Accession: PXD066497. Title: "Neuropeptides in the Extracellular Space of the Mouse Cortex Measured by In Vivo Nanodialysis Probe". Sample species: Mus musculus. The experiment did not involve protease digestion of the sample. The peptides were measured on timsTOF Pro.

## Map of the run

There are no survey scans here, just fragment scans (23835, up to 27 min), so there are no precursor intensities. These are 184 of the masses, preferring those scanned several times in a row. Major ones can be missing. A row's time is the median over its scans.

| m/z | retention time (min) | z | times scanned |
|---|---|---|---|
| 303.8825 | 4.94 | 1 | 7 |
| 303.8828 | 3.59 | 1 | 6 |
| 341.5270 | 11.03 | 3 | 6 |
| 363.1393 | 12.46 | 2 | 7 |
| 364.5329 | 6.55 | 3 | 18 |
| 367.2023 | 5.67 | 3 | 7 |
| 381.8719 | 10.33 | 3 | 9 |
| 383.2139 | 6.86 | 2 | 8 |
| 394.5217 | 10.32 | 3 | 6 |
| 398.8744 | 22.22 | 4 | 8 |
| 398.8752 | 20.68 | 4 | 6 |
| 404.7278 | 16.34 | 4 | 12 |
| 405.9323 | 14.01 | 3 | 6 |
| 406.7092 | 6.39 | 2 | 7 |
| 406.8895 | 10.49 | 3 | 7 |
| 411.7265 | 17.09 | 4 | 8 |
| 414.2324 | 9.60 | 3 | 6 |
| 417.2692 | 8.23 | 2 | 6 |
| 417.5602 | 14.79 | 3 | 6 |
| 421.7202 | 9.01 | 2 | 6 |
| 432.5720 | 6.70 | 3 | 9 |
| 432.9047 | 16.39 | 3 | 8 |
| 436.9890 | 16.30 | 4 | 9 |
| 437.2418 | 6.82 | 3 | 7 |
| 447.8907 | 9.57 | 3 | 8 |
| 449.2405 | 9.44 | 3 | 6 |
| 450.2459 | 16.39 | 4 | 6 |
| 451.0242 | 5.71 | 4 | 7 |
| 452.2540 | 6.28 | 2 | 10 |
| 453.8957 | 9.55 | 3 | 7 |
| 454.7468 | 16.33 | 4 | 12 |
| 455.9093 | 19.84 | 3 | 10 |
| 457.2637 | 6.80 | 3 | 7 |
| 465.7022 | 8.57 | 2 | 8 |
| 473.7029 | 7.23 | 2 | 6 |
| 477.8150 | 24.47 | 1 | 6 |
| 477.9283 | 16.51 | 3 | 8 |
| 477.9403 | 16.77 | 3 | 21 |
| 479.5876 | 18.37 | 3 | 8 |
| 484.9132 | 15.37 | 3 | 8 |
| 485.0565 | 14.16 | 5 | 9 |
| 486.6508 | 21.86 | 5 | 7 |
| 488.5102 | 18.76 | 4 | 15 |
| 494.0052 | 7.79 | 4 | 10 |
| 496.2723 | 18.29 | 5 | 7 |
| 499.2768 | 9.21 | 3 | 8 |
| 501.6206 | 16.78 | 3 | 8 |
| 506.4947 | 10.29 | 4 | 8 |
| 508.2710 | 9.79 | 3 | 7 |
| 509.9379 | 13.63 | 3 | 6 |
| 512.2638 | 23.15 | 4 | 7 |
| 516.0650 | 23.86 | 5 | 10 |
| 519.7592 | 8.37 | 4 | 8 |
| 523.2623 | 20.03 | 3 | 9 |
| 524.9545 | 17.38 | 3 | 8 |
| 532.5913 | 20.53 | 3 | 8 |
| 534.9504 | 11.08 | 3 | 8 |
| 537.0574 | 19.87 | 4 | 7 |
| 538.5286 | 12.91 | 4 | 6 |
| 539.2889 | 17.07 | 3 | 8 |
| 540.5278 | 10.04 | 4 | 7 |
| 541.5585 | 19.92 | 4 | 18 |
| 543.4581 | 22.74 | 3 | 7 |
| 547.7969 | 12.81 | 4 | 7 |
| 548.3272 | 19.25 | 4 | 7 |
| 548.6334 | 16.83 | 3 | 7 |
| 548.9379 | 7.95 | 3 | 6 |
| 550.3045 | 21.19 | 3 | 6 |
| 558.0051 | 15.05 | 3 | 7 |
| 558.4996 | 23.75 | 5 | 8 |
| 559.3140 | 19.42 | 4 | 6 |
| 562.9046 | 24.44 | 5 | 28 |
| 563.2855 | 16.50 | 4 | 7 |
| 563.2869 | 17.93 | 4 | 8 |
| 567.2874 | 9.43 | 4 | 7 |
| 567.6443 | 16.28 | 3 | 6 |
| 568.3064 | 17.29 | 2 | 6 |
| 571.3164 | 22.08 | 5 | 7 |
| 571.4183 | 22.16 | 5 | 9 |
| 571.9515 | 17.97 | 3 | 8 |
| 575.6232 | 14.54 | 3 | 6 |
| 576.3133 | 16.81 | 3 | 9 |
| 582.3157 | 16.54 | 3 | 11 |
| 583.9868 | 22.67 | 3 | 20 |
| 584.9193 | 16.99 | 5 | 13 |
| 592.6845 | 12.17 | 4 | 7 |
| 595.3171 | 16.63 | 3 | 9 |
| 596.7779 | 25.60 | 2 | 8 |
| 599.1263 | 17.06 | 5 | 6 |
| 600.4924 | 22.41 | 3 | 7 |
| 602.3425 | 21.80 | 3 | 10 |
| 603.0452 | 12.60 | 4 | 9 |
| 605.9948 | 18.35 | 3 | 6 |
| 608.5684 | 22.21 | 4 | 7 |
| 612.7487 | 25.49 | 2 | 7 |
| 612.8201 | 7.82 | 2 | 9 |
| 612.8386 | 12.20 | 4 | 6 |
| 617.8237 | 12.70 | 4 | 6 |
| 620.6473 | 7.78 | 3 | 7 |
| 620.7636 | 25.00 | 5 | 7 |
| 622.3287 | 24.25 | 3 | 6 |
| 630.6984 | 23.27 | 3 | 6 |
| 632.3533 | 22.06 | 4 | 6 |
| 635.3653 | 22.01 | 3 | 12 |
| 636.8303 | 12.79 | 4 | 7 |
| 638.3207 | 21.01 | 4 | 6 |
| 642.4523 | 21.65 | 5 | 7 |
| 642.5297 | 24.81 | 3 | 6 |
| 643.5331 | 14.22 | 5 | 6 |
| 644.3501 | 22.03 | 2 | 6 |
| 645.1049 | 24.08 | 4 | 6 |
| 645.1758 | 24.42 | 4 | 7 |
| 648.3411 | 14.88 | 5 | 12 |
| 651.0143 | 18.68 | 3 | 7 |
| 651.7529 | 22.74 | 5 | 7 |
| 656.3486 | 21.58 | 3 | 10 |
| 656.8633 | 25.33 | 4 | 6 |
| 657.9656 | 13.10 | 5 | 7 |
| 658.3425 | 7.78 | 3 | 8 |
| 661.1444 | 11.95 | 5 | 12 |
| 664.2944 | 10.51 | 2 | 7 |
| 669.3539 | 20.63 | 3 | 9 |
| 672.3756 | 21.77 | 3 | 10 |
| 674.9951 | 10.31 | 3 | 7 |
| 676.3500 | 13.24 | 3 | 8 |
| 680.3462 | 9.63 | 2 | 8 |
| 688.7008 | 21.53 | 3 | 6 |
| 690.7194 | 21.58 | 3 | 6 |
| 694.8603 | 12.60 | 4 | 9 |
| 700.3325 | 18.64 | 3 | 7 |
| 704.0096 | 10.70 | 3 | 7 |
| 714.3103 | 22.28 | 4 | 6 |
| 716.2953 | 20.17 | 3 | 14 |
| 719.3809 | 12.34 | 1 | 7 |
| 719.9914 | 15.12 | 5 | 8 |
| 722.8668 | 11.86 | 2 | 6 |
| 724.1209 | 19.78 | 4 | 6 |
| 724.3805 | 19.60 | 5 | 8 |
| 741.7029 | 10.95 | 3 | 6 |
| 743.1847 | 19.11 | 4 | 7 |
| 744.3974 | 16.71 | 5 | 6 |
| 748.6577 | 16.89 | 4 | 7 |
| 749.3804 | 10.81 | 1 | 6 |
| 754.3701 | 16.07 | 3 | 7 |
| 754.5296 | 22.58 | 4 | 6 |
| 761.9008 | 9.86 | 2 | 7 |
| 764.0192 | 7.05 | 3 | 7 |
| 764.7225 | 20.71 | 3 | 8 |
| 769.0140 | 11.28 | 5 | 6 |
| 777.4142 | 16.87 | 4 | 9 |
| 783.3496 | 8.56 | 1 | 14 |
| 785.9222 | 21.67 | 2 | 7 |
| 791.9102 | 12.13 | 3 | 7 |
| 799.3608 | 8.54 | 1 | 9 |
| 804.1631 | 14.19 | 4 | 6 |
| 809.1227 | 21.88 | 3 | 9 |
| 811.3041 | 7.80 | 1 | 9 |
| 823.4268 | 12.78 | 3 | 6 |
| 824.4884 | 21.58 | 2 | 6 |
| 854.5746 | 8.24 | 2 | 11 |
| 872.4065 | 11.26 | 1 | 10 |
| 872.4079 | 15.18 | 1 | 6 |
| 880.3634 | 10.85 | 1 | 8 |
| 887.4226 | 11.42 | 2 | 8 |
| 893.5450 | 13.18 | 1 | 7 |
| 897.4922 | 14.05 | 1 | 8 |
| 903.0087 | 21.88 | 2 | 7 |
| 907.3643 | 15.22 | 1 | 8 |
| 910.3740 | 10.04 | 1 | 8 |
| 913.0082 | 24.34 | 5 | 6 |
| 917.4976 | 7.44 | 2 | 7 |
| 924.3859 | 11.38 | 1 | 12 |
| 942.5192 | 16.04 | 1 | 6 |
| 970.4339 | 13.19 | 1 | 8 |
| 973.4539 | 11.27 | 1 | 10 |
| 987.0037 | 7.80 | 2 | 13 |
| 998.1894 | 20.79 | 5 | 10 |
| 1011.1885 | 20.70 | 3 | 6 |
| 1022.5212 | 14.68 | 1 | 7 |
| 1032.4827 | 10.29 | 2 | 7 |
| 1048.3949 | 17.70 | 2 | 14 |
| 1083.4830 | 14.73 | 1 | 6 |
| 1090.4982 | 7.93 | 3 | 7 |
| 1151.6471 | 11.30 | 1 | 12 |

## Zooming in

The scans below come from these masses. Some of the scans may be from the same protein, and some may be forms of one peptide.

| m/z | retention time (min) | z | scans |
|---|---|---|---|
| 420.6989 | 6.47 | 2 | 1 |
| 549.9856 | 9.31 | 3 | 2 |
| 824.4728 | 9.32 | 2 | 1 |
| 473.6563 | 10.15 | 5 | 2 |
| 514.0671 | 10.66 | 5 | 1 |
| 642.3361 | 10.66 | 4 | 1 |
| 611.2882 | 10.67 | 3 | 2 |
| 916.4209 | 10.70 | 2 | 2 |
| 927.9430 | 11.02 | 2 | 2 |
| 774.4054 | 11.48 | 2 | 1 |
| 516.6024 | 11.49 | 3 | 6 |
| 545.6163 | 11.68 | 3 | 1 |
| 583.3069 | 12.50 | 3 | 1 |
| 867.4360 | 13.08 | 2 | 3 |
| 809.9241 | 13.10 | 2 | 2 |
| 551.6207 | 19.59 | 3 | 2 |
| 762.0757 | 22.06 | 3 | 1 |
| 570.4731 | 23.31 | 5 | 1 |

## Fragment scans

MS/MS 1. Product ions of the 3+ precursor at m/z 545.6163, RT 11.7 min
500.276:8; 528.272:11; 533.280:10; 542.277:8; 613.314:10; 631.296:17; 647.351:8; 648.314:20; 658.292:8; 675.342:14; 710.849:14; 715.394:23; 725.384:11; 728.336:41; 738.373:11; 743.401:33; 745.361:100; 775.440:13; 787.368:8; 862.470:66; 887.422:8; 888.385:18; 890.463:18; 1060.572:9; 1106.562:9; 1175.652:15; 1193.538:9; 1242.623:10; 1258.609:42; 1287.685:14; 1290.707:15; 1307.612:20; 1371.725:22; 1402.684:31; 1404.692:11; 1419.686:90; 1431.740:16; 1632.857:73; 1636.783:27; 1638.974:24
Call: SKIREEFPDRIMN (99%)
From: Tubulin beta-4A chain (Tubb4a, Q9D6F9)
Fragment assignments:
  745.361 y6
  1419.686 y11
  862.470 a7
  728.336 y6-NH3
  743.401 b6
  1402.684 y11-NH3
  1371.725 b11
  648.314 y5
  890.463 b7
  725.384 b6-H2O
  528.272 int. IREE
  533.280 y4

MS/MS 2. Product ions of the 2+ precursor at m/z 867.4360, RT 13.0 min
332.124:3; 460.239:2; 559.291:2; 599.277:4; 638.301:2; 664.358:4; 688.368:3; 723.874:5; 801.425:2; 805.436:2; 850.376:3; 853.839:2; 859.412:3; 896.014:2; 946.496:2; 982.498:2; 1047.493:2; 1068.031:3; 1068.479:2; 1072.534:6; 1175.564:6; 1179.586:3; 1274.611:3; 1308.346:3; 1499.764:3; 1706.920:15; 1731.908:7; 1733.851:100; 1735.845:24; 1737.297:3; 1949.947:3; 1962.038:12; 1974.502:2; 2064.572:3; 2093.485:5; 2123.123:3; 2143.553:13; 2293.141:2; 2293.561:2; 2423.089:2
Call: [+42.0106]-AAEREPPPLGDVKPTD (90%)
From: Sorting nexin-2 (Snx2, Q9CWK8)
Fragment assignments:
  1175.564 b11
  599.277 b5
  1499.764 b14
  559.291 y11-H2O++
  460.239 y4

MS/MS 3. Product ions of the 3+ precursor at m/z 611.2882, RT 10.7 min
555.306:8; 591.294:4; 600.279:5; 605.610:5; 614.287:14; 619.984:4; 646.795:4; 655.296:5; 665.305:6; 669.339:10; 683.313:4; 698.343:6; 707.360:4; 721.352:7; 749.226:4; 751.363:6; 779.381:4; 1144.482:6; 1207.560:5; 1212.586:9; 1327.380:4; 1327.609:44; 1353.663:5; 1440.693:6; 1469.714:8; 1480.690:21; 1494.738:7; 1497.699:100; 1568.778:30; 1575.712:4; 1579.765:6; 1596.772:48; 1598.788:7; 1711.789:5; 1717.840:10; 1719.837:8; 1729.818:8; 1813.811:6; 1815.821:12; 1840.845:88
Call: SPKLEGGKGDQDDLGVNC (90%)
From: Chondroitin sulfate proteoglycan 5 (Cspg5, Q71M36)
Fragment assignments:
  1497.699 b15
  1596.772 b16
  1327.609 b13
  1568.778 a16
  1480.690 b15-NH3
  1212.586 b12
  1469.714 a15
  555.306 b5
  1579.765 b16-NH3
  1440.693 b14
  605.610 precursor-NH3+++
  655.296 b13-H2O++

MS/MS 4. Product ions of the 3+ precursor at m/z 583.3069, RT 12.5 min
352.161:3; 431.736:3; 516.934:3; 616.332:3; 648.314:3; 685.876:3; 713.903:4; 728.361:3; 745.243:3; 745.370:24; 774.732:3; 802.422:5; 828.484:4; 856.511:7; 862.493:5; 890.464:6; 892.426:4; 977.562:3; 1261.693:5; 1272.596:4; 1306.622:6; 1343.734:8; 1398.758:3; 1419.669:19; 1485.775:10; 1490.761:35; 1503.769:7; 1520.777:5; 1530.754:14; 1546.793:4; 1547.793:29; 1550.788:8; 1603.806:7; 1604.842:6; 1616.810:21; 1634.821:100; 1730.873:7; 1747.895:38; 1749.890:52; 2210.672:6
Call: ISKIREEFPDRIMN (90%)
From: Tubulin beta-4A chain (Tubb4a, Q9D6F9)
Fragment assignments:
  1634.821 y13
  1547.793 y12
  745.370 y6
  1616.810 y13-H2O
  1530.754 y12-NH3
  1306.622 y10
  892.426 y7
  648.314 y5

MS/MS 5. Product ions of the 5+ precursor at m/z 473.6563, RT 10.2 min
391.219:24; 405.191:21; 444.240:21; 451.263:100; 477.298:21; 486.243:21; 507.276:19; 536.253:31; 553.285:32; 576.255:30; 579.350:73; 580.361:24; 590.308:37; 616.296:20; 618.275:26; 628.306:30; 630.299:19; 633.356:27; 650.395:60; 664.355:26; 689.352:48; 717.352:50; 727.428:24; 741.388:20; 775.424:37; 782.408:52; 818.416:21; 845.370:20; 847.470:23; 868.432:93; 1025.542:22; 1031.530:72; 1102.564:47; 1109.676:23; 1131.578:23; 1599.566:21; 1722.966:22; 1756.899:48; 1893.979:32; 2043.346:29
Call: GKEGVHGGGLNKKAYSMAKYLR (90%)
From: Profilin-2 (Pfn2, Q9JJV2)
Fragment assignments:
  451.263 y3
  579.350 y4
  1031.530 y8
  650.395 y5
  1102.564 y9
  590.308 b6-H2O
  1893.979 y17
  633.356 y5-NH3
  391.219 y6++
  1025.542 y19++

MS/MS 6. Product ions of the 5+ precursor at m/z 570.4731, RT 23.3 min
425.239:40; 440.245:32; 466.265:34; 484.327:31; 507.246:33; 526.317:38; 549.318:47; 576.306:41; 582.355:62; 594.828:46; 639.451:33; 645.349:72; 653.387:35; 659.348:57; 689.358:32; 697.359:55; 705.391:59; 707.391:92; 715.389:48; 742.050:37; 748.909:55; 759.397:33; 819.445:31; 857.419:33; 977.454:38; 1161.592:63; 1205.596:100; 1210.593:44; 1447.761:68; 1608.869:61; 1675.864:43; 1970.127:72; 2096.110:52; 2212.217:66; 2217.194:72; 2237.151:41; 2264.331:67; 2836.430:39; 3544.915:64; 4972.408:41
Call: unknown

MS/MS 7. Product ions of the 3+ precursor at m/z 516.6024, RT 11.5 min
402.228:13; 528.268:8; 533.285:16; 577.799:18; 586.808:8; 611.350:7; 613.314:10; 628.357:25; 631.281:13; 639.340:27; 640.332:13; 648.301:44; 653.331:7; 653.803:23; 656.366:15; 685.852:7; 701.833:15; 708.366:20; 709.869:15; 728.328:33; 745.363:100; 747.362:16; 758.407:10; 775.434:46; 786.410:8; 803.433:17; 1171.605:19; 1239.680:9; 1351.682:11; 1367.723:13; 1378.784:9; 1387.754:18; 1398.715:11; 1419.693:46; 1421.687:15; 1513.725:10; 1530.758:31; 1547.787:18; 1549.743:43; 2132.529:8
Compared with scan 1, this peptide measures about 87.04 Da lighter. The peaks in common include that scan's y4, y5, y6 and y11. Shifted by that mass: scan 1's b6 to 656.366 (b5 here), b7 to 803.433 (b6 here).
Call: KIREEFPDRIMN (99%)
From: Tubulin beta-4A chain (Tubb4a, Q9D6F9)
Fragment assignments:
  745.363 y6
  1419.693 y11
  775.434 a6
  648.301 y5
  728.328 y6-NH3
  639.340 b5-NH3
  653.803 y10++
  708.366 b11++
  1171.605 b9
  1547.787 precursor
  577.799 b9-NH3++
  803.433 b6
  533.285 y4
  656.366 b5
  701.833 y11-NH3++
  631.281 y5-NH3
  402.228 b6++
  1398.715 b11-NH3
  786.410 b6-NH3

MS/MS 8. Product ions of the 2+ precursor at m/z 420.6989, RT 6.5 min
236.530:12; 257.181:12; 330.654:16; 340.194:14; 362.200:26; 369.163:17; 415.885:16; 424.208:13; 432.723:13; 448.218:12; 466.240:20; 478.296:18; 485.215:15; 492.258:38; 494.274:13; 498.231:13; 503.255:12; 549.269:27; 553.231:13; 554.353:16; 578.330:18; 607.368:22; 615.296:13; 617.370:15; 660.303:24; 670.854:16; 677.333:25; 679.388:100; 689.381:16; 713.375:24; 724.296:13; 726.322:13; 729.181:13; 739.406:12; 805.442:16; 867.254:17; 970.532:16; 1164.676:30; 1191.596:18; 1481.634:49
Call: unknown

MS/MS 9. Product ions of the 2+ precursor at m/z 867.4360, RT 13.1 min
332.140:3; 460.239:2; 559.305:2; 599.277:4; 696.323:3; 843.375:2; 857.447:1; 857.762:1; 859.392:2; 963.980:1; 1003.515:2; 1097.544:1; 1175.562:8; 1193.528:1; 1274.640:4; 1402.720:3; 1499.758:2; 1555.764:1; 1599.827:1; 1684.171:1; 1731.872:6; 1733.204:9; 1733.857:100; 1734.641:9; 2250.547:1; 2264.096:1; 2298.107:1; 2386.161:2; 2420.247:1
Same precursor as scan 2 and at about the same time. Recurring here: scan 2's b5, b11, b14 and y4.
Call: [+42.0106]-AAEREPPPLGDVKPTD (90%)
From: Sorting nexin-2 (Snx2, Q9CWK8)
Fragment assignments:
  1733.857 precursor
  1175.562 b11
  1274.640 b12
  599.277 b5
  332.140 y3
  696.323 b6
  1402.720 b13
  559.305 y5
  1499.758 b14
  1003.515 b9
  460.239 y4

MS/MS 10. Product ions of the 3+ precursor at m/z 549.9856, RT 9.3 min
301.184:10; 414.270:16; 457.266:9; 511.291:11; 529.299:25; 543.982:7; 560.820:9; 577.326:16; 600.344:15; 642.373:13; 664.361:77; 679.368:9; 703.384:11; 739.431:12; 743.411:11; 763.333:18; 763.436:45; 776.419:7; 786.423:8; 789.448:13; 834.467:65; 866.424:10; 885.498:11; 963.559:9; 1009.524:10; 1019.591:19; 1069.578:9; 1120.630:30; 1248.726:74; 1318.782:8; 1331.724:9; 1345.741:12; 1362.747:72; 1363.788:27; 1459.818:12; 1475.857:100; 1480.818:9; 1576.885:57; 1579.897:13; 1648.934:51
Call: ATLNKTGKAVSYLGPK (99%)
From: Copper transport protein ATOX1 (Atox1, O08997)
Fragment assignments:
  1475.857 y14
  664.361 y6
  1248.726 y12
  1362.747 y13
  834.467 y8
  1576.885 y15
  763.436 y7
  1120.630 y11
  1019.591 y10
  577.326 y5
  414.270 y4
  1345.741 y13-NH3
  885.498 b9
  511.291 b5-NH3
  301.184 y3
  560.820 y11++
  543.982 precursor-H2O+++

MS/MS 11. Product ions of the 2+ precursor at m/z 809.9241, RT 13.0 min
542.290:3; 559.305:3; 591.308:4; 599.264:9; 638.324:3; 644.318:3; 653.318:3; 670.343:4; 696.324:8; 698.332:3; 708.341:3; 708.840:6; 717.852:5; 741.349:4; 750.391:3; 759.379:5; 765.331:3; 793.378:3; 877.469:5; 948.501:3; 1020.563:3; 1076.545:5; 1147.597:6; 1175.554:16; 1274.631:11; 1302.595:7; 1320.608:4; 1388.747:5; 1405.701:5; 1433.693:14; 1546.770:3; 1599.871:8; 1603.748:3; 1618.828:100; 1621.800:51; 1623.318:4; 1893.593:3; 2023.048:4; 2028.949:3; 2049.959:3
Compared with scan 9, this peptide measures about 115.02 Da lighter. Recurring here: that scan's b6, b11 and b12.
Call: [+42.0106]-AAEREPPPLGDVKPT (90%)
From: Sorting nexin-2 (Snx2, Q9CWK8)
Fragment assignments:
  1618.828 precursor
  1175.554 b11
  1274.631 b12
  696.324 b6
  559.305 y5
  793.378 b7
  750.391 b14++
  1020.563 y10

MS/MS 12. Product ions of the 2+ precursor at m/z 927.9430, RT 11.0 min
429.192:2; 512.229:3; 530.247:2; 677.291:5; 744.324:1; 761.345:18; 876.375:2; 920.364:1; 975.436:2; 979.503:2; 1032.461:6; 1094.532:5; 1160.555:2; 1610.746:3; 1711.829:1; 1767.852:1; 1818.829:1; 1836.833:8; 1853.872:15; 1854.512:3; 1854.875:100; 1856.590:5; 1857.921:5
Call: [+42.0106]-TTTTTFKGVDPNSRNSS (90%)
From: Jupiter microtubule associated homolog 1 (Jpt1, P97825)
Fragment assignments:
  1854.875 precursor
  761.345 y7
  1032.461 y10
  1094.532 b10
  1610.746 y15
  1160.555 y11
  876.375 y8
  979.503 b9
  530.247 b5-H2O
  429.192 b4-H2O
  975.436 y9
  1711.829 y16
  744.324 y7-NH3

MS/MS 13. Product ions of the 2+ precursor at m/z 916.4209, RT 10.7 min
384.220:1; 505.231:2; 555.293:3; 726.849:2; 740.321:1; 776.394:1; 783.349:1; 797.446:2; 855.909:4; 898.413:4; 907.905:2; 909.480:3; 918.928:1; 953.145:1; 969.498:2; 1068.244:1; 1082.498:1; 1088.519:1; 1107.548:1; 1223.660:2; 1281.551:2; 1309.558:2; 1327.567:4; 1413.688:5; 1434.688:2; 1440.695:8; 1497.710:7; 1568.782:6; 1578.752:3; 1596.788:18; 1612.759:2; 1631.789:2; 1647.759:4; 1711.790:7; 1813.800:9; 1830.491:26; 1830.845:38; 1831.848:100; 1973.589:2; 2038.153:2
Same neutral mass as scan 3, in a different charge state and at about the same time. The peaks in common include scan 3's b14, b15 and b16.
Call: SPKLEGGKGDQDDLGVNC (90%)
From: Chondroitin sulfate proteoglycan 5 (Cspg5, Q71M36)
Fragment assignments:
  1831.848 precursor
  1596.788 b16
  1440.695 b14
  1497.710 b15
  1568.782 a16
  855.909 b17++
  1647.759 y16
  1578.752 b16-H2O
  797.446 b8
  907.905 precursor-NH3++
  969.498 b10

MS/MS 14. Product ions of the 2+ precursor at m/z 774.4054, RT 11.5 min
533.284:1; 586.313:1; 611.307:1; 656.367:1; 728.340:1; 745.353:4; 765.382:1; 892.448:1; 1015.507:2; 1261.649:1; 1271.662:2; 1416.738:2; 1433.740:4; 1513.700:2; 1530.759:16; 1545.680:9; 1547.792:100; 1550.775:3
The same neutral mass as scan 7, in a different charge state and at about the same time. Shared peaks include that scan's b5, y4 and y6.
Call: KIREEFPDRIMN (90%)
From: Tubulin beta-4A chain (Tubb4a, Q9D6F9)
Fragment assignments:
  1547.792 precursor
  745.353 y6
  1015.507 b8
  533.284 y4
  656.367 b5
  728.340 y6-NH3
  586.313 b9++
  765.382 precursor-H2O++
  892.448 y7

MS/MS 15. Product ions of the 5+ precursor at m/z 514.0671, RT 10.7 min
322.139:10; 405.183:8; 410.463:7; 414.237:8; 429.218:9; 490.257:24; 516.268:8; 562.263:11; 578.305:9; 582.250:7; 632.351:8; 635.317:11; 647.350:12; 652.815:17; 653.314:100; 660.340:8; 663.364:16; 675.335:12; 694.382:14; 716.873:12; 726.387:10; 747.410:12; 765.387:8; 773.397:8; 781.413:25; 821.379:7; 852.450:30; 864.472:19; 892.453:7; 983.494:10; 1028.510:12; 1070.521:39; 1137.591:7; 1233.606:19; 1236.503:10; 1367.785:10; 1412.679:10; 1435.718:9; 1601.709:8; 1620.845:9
Compared with scan 5, this peptide measures about 202.05 Da heavier. Shifted by that mass: scan 5's y3 to 653.314 (y5 here), y4 to 781.413 (y6 here), y5 to 852.450 (y7 here), y8 to 1233.606 (y10 here).
Call: GKEGVHGGGLNKKAYSMAKYLRDS (90%)
From: Profilin-2 (Pfn2, Q9JJV2)
Fragment assignments:
  653.314 y5
  1070.521 y9
  852.450 y7
  781.413 y6
  490.257 y4
  1233.606 y10
  652.815 y11++
  716.873 y12++
  635.317 y5-H2O
  983.494 y8
  322.139 int. AYS
  892.453 b10

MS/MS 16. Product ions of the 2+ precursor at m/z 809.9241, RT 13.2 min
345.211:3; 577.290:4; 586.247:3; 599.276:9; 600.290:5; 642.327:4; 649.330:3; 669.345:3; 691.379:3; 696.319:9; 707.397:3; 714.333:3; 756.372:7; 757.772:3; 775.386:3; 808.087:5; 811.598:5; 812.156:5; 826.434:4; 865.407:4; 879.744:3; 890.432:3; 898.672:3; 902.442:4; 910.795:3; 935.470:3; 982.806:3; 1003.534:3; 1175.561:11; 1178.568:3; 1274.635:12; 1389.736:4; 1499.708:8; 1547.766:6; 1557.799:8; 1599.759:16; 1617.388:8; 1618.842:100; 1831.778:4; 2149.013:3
Relative to scan 2, the neutral mass is about 115.02 Da lighter. The peaks in common include scan 2's b5 and b11. Shifted by that mass: scan 2's y4 to 345.211 (y3 here).
Call: [+42.0106]-AAEREPPPLGDVKPT (90%)
From: Sorting nexin-2 (Snx2, Q9CWK8)
Fragment assignments:
  1618.842 precursor
  1274.635 b12
  1175.561 b11
  599.276 b5
  345.211 y3
  890.432 b8

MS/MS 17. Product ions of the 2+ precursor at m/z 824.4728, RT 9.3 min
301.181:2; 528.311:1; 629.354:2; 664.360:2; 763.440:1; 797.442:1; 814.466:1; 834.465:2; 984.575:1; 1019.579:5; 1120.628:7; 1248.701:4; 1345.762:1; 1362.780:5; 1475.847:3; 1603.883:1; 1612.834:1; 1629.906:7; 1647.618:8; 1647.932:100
The same neutral mass as scan 10, in a different charge state and at about the same time. Recurring here: scan 10's y3, y6, y8, y10, y11 and y14.
Call: ATLNKTGKAVSYLGPK (90%)
From: Copper transport protein ATOX1 (Atox1, O08997)
Fragment assignments:
  1647.932 precursor
  1120.628 y11
  1019.579 y10
  1475.847 y14
  664.360 y6
  834.465 y8
  301.181 y3
  629.354 b6
  528.311 b5
  797.442 b8-NH3
  814.466 b8
  984.575 b10

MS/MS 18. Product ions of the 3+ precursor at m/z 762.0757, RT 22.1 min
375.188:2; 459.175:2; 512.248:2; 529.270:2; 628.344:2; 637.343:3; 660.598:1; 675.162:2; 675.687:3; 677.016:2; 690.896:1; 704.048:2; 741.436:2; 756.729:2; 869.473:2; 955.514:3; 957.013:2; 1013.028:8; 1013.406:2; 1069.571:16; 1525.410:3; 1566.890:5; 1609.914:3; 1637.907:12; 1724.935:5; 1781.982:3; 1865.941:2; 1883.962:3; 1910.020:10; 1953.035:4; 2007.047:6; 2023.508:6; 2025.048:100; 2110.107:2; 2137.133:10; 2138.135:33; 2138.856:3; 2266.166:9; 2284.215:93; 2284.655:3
Call: [+42.0106]-ASATRVIQKLRNWASGQDLQ (99%)
From: NADH dehydrogenase [ubiquinone] 1 alpha subcomplex subunit 7 (Ndufa7, Q9Z1P6)
Fragment assignments:
  2025.048 b18
  2284.215 precursor
  2138.135 b19
  1069.571 b19++
  1637.907 b14
  1910.020 b17
  1013.028 b18++
  2007.047 b18-H2O
  1724.935 b15
  1566.890 b13
  955.514 b17++
  1781.982 b16
  1609.914 a14
  375.188 y3
  869.473 b8
  628.344 b6
  741.436 b7
  512.248 b5-NH3
  529.270 b5
  690.896 b12++

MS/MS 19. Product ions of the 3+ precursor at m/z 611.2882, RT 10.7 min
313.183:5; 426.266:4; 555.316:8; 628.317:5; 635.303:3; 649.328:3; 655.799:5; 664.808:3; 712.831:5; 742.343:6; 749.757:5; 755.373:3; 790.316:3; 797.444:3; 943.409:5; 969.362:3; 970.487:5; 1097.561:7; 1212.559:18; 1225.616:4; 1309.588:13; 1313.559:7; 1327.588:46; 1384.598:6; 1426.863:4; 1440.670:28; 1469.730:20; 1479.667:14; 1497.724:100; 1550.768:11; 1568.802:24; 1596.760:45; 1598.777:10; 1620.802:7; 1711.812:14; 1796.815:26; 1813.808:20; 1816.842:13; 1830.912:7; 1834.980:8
The same precursor as scan 3 and at about the same time. Shared peaks include scan 3's b5, b12, b13, b14, b15 and b16.
Call: SPKLEGGKGDQDDLGVNC (99%)
From: Chondroitin sulfate proteoglycan 5 (Cspg5, Q71M36)
Fragment assignments:
  1497.724 b15
  1327.588 b13
  1596.760 b16
  1440.670 b14
  1212.559 b12
  1479.667 b15-H2O
  1309.588 b13-H2O
  555.316 b5
  1097.561 b11
  655.799 b13-NH3++
  313.183 b3
  426.266 b4
  797.444 b8

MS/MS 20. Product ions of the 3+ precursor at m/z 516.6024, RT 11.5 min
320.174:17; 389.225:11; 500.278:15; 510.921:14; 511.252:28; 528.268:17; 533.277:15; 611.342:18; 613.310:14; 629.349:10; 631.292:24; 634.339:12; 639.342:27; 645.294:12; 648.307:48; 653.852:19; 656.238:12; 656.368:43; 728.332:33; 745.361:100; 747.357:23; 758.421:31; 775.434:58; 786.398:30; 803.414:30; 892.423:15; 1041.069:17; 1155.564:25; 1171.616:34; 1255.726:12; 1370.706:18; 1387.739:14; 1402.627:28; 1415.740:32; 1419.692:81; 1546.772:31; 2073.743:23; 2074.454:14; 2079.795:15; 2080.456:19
The same precursor as scan 7 and at about the same time. Recurring here: scan 7's b5, b9, y4, y5, y6 and y11.
Call: KIREEFPDRIMN (99%)
From: Tubulin beta-4A chain (Tubb4a, Q9D6F9)
Fragment assignments:
  745.361 y6
  1419.692 y11
  648.307 y5
  656.368 b5
  1171.616 b9
  728.332 y6-NH3
  1415.740 b11
  786.398 b6-NH3
  639.342 b5-NH3
  631.292 y5-NH3
  320.174 b5-NH3++
  892.423 y7
  533.277 y4
  1387.739 a11
  613.310 int. PDRIM
  510.921 precursor-NH3+++
  634.339 b10-NH3++
  645.294 y10-NH3++

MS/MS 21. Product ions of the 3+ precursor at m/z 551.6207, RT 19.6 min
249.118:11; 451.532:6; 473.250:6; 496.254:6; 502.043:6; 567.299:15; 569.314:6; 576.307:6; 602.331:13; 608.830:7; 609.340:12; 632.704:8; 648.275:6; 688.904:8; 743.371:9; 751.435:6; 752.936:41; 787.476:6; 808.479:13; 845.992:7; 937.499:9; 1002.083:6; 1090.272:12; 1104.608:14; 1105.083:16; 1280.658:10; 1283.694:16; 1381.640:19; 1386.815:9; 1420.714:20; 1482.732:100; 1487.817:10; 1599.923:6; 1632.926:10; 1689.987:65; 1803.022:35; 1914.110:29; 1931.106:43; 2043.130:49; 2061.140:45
Call: AVTTEDVEKLAAFMK (99%)
From: Phosphoserine aminotransferase (Psat1, Q99K85)
Fragment assignments:
  1482.732 y13
  567.299 y5
  808.479 y7
  1280.658 y11
  937.499 y8
  496.254 y4
  576.307 y10++

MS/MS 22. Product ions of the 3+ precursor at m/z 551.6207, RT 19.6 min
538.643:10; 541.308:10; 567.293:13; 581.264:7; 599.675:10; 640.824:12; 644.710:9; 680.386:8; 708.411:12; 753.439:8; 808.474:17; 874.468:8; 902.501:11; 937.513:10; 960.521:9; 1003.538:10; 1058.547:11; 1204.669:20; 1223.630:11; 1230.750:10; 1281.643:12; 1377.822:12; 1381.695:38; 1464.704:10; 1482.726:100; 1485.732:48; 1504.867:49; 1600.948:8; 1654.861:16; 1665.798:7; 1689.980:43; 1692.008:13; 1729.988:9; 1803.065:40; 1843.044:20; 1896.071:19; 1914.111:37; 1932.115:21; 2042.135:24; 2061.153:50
The same precursor as scan 21 and at about the same time. The peaks in common include scan 21's y5, y7, y8 and y13.
Call: AVTTEDVEKLAAFMK (99%)
From: Phosphoserine aminotransferase (Psat1, Q99K85)
Fragment assignments:
  1482.726 y13
  1381.695 y12
  808.474 y7
  567.293 y5
  640.824 y11++
  1464.704 y13-H2O
  937.513 y8
  680.386 y6

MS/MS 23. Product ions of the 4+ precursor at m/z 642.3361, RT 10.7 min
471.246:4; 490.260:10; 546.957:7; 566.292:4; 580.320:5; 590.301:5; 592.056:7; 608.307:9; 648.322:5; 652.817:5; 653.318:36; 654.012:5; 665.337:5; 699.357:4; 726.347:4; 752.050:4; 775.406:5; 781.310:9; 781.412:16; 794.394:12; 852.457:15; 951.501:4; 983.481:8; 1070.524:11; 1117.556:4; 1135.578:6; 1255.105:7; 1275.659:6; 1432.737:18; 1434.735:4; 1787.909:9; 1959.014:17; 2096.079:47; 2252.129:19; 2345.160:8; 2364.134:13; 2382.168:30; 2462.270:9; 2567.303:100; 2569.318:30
The same neutral mass as scan 15, in a different charge state and at about the same time. The peaks in common include that scan's y4, y5, y6, y7, y8, y9 and y11++.
Call: GKEGVHGGGLNKKAYSMAKYLRDS (99%)
From: Profilin-2 (Pfn2, Q9JJV2)
Fragment assignments:
  2096.079 y19
  653.318 y5
  2252.129 y21
  1432.737 y12
  1959.014 y18
  781.412 y6
  852.457 y7
  2364.134 y22-NH3
  794.394 y22+++
  1070.524 y9
  490.260 y4
  608.307 b6
  983.481 y8
  665.337 b7
  580.320 a6
  590.301 b6-H2O
  648.322 b7-NH3
  652.817 y11++
  1117.556 b12-NH3
  699.357 y19+++
  951.501 y17++

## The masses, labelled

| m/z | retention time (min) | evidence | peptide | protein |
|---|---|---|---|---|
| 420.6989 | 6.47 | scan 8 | unknown | - |
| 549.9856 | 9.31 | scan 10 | ATLNKTGKAVSYLGPK | Atox1 |
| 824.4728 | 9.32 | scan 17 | ATLNKTGKAVSYLGPK | Atox1 |
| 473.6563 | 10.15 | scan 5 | GKEGVHGGGLNKKAYSMAKYLR | Pfn2 |
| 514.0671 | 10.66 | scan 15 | GKEGVHGGGLNKKAYSMAKYLRDS | Pfn2 |
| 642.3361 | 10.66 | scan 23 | GKEGVHGGGLNKKAYSMAKYLRDS | Pfn2 |
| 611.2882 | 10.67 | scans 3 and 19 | SPKLEGGKGDQDDLGVNC | Cspg5 |
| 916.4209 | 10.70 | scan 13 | SPKLEGGKGDQDDLGVNC | Cspg5 |
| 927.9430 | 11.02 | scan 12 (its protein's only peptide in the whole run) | [+42.0106]-TTTTTFKGVDPNSRNSS | Jpt1 (rests on one peptide) |
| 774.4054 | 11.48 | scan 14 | KIREEFPDRIMN | Tubb4a |
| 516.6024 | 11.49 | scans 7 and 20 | KIREEFPDRIMN | Tubb4a |
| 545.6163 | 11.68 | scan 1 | SKIREEFPDRIMN | Tubb4a |
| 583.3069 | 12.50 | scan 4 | ISKIREEFPDRIMN | Tubb4a |
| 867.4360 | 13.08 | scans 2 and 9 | [+42.0106]-AAEREPPPLGDVKPTD | Snx2 |
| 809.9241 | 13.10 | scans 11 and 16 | [+42.0106]-AAEREPPPLGDVKPT | Snx2 |
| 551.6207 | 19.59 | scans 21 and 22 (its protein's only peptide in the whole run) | AVTTEDVEKLAAFMK | Psat1 (rests on one peptide) |
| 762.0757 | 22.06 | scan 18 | [+42.0106]-ASATRVIQKLRNWASGQDLQ | Ndufa7 |
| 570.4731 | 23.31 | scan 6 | unknown | - |

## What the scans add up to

- Scans 1, 4, 7, 14 and 20: 3 peptides of Tubulin beta-4A chain (Tubb4a, Q9D6F9). These scans cover residues 152-165 of its 444 residues.
- Scans 2, 9, 11 and 16: 2 peptides of Sorting nexin-2 (Snx2, Q9CWK8). These scans cover residues 2-17 of its 519 residues.
- Scans 5, 15 and 23: 2 peptides of Profilin-2 (Pfn2, Q9JJV2). These scans cover residues 115-138 of its 140 residues.